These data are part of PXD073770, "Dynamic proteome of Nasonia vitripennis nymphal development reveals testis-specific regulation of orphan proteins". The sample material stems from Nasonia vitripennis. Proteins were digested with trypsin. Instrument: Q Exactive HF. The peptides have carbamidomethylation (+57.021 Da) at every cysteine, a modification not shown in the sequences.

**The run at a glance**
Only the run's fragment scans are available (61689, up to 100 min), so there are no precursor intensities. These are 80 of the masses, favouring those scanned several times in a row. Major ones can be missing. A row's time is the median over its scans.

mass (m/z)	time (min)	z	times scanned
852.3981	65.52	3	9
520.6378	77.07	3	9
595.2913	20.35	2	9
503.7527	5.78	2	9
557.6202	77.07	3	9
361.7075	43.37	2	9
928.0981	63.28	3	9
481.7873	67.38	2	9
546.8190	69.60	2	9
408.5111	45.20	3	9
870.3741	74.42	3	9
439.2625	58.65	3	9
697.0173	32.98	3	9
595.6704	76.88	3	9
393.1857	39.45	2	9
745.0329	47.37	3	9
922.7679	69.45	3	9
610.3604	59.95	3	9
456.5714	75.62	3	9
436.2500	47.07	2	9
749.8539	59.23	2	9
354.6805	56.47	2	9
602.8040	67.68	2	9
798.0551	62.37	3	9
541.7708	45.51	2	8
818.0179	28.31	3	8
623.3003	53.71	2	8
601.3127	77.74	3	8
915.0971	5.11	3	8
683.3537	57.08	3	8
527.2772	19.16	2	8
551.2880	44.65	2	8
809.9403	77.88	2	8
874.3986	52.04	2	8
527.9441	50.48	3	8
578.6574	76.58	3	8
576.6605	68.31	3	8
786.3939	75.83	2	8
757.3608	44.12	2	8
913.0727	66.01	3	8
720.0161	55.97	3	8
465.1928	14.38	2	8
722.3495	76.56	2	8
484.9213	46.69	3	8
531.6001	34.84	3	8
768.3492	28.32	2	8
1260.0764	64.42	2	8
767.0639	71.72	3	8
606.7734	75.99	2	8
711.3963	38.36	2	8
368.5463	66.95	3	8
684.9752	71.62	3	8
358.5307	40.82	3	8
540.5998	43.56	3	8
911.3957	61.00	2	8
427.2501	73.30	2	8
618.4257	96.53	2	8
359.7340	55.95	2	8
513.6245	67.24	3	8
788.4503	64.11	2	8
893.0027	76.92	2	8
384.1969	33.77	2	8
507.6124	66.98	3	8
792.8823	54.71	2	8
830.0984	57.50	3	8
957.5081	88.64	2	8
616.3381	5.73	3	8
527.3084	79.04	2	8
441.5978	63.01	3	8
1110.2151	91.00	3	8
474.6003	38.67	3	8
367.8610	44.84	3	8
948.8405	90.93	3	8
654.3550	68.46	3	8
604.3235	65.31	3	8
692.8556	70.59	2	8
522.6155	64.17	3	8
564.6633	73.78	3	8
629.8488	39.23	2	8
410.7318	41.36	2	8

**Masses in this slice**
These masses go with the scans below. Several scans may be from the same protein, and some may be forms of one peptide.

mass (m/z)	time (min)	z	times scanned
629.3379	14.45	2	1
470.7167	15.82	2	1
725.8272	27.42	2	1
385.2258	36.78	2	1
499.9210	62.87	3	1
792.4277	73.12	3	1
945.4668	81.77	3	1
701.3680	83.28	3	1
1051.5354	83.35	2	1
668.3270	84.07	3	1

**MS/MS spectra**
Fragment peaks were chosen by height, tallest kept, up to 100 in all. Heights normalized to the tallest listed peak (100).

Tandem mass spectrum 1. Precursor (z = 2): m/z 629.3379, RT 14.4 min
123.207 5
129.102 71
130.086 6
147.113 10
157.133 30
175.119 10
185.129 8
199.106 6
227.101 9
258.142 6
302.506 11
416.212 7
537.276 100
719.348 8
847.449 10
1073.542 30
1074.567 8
Peak identities:
- y1-H2O, 129.102
- y1-NH3, 130.086
- y1, 147.113
- a2, 157.133
- b2, 185.129
- int PE-CO, 199.106
- int PE, 227.101
- y2-H2O, 258.142
- y9²⁺, 537.276
- y6, 719.348
- y7, 847.449
- y9, 1073.542
Ranking:
#1 ALPEKEQSVEK 0.90

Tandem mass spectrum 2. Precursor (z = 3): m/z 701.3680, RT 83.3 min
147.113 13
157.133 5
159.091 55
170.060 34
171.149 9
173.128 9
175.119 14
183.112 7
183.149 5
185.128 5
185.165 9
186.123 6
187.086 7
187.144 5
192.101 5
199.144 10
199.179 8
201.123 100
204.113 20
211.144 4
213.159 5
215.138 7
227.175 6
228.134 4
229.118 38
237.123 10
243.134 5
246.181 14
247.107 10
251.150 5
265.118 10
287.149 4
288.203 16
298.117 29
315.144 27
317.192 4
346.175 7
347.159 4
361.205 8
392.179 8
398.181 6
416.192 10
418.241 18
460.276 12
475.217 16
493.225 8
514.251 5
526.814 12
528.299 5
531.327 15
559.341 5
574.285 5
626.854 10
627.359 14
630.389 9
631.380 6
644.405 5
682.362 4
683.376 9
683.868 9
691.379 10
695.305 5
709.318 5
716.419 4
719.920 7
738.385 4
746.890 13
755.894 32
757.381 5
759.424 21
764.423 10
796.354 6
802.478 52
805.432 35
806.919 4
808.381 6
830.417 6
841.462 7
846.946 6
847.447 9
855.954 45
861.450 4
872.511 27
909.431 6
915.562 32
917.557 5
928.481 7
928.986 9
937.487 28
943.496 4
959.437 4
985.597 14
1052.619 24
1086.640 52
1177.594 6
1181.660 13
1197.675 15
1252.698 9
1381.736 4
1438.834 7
Peak identities:
- y1, 175.119
- int LT-CO, 187.144
- int LI-CO, 199.179
- a2, 201.123
- int LT, 215.138
- int LI, 227.175
- b2, 229.118
- int YT-CO, 237.123
- int YT-H2O, 247.107
- int HL, 251.150
- int YT, 265.118
- y3, 317.192
- b3, 392.179
- y4, 418.241
- b4-H2O, 475.217
- b4, 493.225
- y10²⁺, 526.814
- y5, 531.327
- b5-H2O, 574.285
- y12²⁺, 626.854
- y12²⁺ iso1, 627.359
- y6, 644.405
- y13-H2O²⁺, 682.362
- y13²⁺, 691.379
- y14-H2O²⁺, 746.890
- y14²⁺, 755.894
- y8, 802.478
- y15²⁺, 805.432
- y16-H2O²⁺, 846.946
- y16-NH3²⁺, 847.447
- y16²⁺, 855.954
- y9, 915.562
- y17-H2O²⁺, 928.481
- y17-H2O²⁺ iso1, 928.986
- y17²⁺, 937.487
- y10, 1052.619
- y11, 1181.660
- y12, 1252.698
- y13, 1381.736
Ranking:
#1 DLYTVEEAEHLTGLITAAR 0.90
Apparently also in the isolation window: WQTLIEAVVDVK, charge 2, m/z 700.89; its peaks: y1 147.113, y2 246.181, b2 315.144, y3 361.205, b3 416.192, y4 460.276, y5 559.341, y7 759.424, y8 872.511, y9 985.597, y10 1086.640

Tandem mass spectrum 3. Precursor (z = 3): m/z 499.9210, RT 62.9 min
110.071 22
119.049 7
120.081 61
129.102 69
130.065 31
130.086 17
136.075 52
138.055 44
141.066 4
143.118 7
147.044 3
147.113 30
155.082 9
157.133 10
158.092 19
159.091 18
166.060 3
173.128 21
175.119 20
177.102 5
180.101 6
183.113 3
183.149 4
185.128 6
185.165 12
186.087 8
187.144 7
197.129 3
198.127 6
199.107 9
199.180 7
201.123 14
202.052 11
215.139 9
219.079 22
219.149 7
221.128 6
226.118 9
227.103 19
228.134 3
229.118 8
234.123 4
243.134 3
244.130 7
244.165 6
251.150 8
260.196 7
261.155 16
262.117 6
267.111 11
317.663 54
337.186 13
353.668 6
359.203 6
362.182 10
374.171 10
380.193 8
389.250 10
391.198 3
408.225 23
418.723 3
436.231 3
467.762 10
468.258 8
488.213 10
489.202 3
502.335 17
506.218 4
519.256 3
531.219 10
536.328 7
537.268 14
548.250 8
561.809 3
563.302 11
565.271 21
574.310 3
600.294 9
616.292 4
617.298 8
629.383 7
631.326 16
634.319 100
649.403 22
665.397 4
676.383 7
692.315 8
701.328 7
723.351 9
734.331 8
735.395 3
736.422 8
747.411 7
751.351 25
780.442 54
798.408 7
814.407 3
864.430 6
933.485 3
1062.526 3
Peak identities:
- immonium H, 110.071
- immonium F, 120.081
- y1-H2O, 129.102
- y1-NH3, 130.086
- y1, 147.113
- a2, 158.092
- immonium W, 159.091
- b2, 186.087
- y2-NH3, 244.130
- y2, 261.155
- y5²⁺, 317.663
- int IHE-H2O, 362.182
- int PEF, 374.171
- int IHE, 380.193
- y3-NH3, 391.198
- y3, 408.225
- b4, 436.231
- int PEFN, 488.213
- y4-H2O, 519.256
- y4, 537.268
- b5-NH3, 548.250
- b5, 565.271
- y9²⁺, 600.294
- y5-NH3, 617.298
- y5, 634.319
- b6-NH3, 734.331
- y6, 747.411
- b6, 751.351
- b7, 864.430
- y7, 933.485
- y8, 1062.526
Ranking:
#1 NAIHEWLPEFNK 0.99

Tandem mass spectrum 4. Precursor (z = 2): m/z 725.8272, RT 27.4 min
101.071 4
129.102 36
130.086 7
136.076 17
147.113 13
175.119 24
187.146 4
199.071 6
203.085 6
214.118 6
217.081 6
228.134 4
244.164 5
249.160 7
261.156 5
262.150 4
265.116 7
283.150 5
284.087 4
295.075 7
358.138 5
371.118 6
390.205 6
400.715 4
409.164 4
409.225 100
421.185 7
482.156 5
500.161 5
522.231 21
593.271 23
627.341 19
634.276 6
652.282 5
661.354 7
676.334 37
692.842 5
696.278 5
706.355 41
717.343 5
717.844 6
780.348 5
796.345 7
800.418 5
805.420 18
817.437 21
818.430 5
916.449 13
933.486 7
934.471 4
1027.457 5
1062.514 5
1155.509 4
Peak identities:
- immonium Q, 101.071
- y1-H2O, 129.102
- y1-NH3, 130.086
- y1, 147.113
- y2, 261.156
- b3-H2O, 284.087
- b4-H2O, 371.118
- y3, 421.185
- b5-H2O, 500.161
- y4, 522.231
- y5, 593.271
- y6, 706.355
- y7, 805.420
- y8-NH3, 916.449
- y8, 933.486
- y9, 1062.514
Ranking:
#1 EGDSEQVLATCNK 0.99

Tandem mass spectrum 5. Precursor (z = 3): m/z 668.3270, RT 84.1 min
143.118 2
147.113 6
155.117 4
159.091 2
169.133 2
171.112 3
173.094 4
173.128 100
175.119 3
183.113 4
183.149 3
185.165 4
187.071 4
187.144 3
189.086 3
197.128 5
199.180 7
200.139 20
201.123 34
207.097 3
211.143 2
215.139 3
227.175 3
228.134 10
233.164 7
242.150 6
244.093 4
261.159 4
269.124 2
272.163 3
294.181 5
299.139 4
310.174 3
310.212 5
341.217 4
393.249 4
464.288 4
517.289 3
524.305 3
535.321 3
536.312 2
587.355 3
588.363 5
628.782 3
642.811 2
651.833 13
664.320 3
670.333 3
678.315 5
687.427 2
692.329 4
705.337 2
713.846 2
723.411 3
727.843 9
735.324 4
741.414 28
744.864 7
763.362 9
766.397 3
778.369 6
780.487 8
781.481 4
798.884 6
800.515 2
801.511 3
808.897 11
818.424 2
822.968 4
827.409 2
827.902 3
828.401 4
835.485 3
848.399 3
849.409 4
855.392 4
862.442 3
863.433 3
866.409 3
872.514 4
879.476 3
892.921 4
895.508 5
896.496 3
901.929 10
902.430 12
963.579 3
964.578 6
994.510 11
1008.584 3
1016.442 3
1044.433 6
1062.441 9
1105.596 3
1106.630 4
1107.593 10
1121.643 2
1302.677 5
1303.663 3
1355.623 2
Peak identities: no ion series assigned
Ranking: not identified
Some peaks fit a peptide that may have been co-isolated: NLIDLTEFEIK, charge 2, m/z 667.86; its peaks: y1 147.113, b2 228.134, b3 341.217, y4 536.312, y6 766.397, y8 994.510, y9 1107.593

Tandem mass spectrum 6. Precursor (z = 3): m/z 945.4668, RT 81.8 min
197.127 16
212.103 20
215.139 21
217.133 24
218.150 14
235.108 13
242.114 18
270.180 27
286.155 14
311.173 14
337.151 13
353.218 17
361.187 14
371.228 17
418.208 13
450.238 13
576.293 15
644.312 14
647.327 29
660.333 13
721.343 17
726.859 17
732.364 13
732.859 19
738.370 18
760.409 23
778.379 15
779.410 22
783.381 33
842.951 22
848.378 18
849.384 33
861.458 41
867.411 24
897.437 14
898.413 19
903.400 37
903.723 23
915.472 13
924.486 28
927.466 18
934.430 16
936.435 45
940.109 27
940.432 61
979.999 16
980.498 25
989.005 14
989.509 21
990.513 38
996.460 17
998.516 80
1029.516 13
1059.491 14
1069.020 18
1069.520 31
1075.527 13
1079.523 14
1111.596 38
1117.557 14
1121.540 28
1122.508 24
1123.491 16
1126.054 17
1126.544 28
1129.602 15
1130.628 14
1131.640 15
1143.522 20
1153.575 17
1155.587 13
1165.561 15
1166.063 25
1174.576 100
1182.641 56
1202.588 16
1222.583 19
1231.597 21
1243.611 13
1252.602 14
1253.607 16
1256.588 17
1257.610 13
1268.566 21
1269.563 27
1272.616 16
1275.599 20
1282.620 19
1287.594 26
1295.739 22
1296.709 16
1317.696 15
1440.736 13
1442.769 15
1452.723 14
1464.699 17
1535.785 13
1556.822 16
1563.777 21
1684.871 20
Peak identities:
- b3, 270.180
- b4-H2O, 353.218
- b4, 371.228
- y4, 576.293
- y5, 647.327
- y6, 760.409
- y15²⁺, 842.951
- y7, 861.458
- y16-H2O²⁺, 915.472
- y16²⁺, 924.486
- y17-H2O²⁺, 979.999
- y8-H2O, 980.498
- y17²⁺, 989.005
- y17²⁺ iso1, 989.509
- y8, 998.516
- y18²⁺, 1069.020
- y18²⁺ iso1, 1069.520
- y9, 1111.596
- y19²⁺, 1126.054
- y20-H2O²⁺, 1165.561
- y20-NH3²⁺, 1166.063
- y20²⁺, 1174.576
- y10, 1182.641
- y21-H2O²⁺, 1222.583
- y21²⁺, 1231.597
- y11, 1295.739
- y12, 1442.769
- y13, 1556.822
- y15, 1684.871
Ranking:
#1 GVLTNPNCEYGANFIAIHTLAQWSR as its M+2 isotope 0.70
#2 GVLTN[Deamidated]PNCEYGANFIAIHTLAQWSR as its M+1 isotope 0.25

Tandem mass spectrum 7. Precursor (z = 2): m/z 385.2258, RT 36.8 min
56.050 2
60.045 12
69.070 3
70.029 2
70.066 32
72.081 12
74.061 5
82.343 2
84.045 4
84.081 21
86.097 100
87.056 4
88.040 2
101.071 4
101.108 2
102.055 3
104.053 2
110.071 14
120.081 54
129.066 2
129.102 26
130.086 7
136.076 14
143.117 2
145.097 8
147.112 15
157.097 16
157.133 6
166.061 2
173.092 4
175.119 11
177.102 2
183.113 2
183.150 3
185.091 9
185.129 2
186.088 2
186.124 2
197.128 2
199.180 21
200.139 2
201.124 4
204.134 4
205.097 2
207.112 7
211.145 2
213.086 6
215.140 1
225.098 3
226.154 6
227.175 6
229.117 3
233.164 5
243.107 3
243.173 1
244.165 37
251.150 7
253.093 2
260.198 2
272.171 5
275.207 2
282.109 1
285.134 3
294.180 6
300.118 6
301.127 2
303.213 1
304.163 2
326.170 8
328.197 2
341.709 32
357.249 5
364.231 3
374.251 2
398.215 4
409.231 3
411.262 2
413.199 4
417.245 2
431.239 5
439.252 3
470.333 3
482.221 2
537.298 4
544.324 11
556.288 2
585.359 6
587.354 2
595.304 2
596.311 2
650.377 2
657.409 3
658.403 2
Peak identities:
- a1, 60.045
- immonium P, 70.066
- immonium K-NH3, 84.081
- immonium L/I, 86.097
- immonium D, 88.040
- immonium K, 101.108
- y1-H2O, 129.102
- y1-NH3, 130.086
- y1, 147.112
- a2, 157.097
- int IP-CO, 183.150
- b2, 185.091
- int LI-CO, 199.180
- int DL-CO, 201.124
- int IP, 211.145
- int PD, 213.086
- y2-H2O, 226.154
- int LI, 227.175
- int DL, 229.117
- y2, 244.165
- b3-H2O, 282.109
- b3, 300.118
- int PDL, 326.170
- y6²⁺, 341.709
- y3, 357.249
- b4, 413.199
- int PDLI, 439.252
- y4, 470.333
- y5, 585.359
Ranking:
#1 SPDLIPK 0.99

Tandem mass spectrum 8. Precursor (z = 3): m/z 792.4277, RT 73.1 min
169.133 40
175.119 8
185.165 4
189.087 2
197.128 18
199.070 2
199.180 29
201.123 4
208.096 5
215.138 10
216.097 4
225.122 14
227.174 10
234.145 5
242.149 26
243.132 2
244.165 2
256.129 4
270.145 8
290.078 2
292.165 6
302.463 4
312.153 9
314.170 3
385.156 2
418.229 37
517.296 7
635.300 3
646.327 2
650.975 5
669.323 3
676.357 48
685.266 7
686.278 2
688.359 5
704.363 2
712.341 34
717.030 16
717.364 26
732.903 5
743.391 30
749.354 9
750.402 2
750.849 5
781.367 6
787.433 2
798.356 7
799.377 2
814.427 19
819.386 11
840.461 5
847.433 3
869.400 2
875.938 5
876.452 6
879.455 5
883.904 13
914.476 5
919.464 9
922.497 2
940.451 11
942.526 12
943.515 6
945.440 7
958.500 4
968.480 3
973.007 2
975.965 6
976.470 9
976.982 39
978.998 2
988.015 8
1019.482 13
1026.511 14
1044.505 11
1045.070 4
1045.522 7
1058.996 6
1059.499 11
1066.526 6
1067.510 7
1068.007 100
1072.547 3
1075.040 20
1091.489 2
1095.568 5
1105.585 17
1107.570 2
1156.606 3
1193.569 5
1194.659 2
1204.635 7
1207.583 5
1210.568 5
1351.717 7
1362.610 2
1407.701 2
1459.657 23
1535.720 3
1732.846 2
Peak identities:
- a2, 199.180
- b2, 227.174
- y2, 234.145
- int PVD, 312.153
- y4, 418.229
- y5, 517.296
- y12²⁺, 676.357
- y20³⁺, 717.030
- y20³⁺ iso1, 717.364
- y13²⁺, 732.903
- y7, 743.391
- y8, 814.427
- y15²⁺, 847.433
- y16²⁺, 875.938
- y17²⁺, 919.464
- y9, 942.526
- y18-NH3²⁺, 968.480
- y18²⁺, 976.982
- y19²⁺, 1026.511
- y20-NH3²⁺, 1066.526
- y20²⁺, 1075.040
- y10, 1105.585
- y11, 1204.635
- y12, 1351.717
Ranking:
#1 LIPVDSGNDLFVYKAPEVPSSK 0.90

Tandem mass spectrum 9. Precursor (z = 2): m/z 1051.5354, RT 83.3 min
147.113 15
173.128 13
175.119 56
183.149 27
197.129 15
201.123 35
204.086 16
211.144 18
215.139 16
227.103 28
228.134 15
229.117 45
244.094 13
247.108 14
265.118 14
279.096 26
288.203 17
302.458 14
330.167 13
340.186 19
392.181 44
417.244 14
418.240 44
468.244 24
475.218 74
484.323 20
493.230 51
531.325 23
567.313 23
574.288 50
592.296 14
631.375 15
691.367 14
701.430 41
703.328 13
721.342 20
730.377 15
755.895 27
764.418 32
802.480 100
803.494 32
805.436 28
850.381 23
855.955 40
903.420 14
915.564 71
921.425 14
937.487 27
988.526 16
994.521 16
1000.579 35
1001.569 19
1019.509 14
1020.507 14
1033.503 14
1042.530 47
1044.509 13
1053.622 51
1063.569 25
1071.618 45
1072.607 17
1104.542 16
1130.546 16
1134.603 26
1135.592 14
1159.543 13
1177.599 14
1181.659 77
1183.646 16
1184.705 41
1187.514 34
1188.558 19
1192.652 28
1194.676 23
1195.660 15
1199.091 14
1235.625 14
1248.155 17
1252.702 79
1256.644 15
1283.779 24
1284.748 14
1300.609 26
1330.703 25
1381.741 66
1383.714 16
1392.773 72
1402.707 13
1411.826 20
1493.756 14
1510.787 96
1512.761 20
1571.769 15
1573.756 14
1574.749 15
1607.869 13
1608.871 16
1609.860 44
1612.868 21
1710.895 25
The same neutral mass as scan 2, at another charge and at about the same time. Shared peaks include that scan's y11, y12, y13, y13²⁺, y14²⁺, y15²⁺, y16²⁺ and y17²⁺.
Peak identities:
- y1, 175.119
- int LT-H2O, 197.129
- a2, 201.123
- int LT, 215.139
- b2, 229.117
- int YT-H2O, 247.108
- int YT, 265.118
- int TVE, 330.167
- b3, 392.181
- y4, 418.240
- b4-H2O, 475.218
- b4, 493.230
- y5, 531.325
- b5-H2O, 574.288
- b5, 592.296
- y13²⁺, 691.367
- y7, 701.430
- b6-H2O, 703.328
- b6, 721.342
- y14²⁺, 755.895
- y8, 802.480
- y15²⁺, 805.436
- b7, 850.381
- y16²⁺, 855.955
- b8-H2O, 903.420
- y9, 915.564
- b8, 921.425
- y17²⁺, 937.487
- p-H2O²⁺, 1042.530
- y11, 1181.659
- b10, 1187.514
- y12, 1252.702
- b11, 1300.609
- y13, 1381.741
- y14-NH3, 1493.756
- y14, 1510.787
- b14, 1571.769
- y15, 1609.860
- y16, 1710.895
Ranking:
#1 DLYTVEEAEHLTGLITAAR 0.90
Apparently also in the isolation window: STYPELQVIAGNVVTIAQAK, charge 2, m/z 1051.58; its peaks: y1 147.113, y4 417.244, y6 631.375, y10 1000.579, y11 1071.618, y12 1184.705, y14 1411.826

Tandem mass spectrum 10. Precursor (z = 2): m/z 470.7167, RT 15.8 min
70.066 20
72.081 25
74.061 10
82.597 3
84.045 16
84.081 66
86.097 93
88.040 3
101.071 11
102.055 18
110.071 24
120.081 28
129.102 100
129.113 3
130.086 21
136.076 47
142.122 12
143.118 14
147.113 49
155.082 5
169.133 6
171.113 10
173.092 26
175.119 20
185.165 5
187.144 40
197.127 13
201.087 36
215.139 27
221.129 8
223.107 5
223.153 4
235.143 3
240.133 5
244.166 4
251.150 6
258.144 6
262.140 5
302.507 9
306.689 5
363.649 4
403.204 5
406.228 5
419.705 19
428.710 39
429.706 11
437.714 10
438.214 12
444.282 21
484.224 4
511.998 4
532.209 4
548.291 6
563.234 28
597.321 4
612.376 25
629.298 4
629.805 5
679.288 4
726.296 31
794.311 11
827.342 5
Peak identities:
- immonium T, 74.061
- immonium L/I, 86.097
- immonium R, 129.113
- immonium Y, 136.076
- y1, 175.119
- a2, 187.144
- b2-H2O, 197.127
- b2, 215.139
- y5²⁺, 363.649
- y3, 403.204
- y4, 563.234
- y5, 726.296
- y6, 827.342
Ranking:
#1 LTYCNNR 0.90

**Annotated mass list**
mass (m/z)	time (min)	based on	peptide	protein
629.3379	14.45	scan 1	ALPEKEQSVEK	Vacuolar protein sorting-associated protein 11 homolog (A0A7M7LQJ7)
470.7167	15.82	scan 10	LTYCNNR	protein O-GlcNAcase (A0A7M7G462)
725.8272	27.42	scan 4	EGDSEQVLATCNK	Vacuolar protein sorting-associated protein 11 homolog (A0A7M7LQJ7)
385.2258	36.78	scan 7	SPDLIPK	protein O-GlcNAcase (A0A7M7G462)
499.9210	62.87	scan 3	NAIHEWLPEFNK	protein O-GlcNAcase (A0A7M7G462)
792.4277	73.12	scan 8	LIPVDSGNDLFVYKAPEVPSSK	protein O-GlcNAcase (A0A7M7G462)
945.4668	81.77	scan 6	GVLTNPNCEYGANFIAIHTLAQWSR as its M+2 isotope (uncertain)	protein O-GlcNAcase (A0A7M7G462)
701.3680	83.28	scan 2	DLYTVEEAEHLTGLITAAR	protein O-GlcNAcase (A0A7M7G462)
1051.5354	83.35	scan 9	DLYTVEEAEHLTGLITAAR	protein O-GlcNAcase (A0A7M7G462)
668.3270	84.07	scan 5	no label	-

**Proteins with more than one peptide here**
- Scans 1 and 4: 2 peptides of Vacuolar protein sorting-associated protein 11 homolog (A0A7M7LQJ7). These scans cover residues 568-578 and 690-702 of its 1077 residues.
- Scans 2, 3, 6, 7, 8, 9 and 10: 6 peptides of protein O-GlcNAcase (A0A7M7G462). These scans cover residues 66-84, 256-262, 265-289, 340-351, 654-660 and 736-757 of its 954 residues.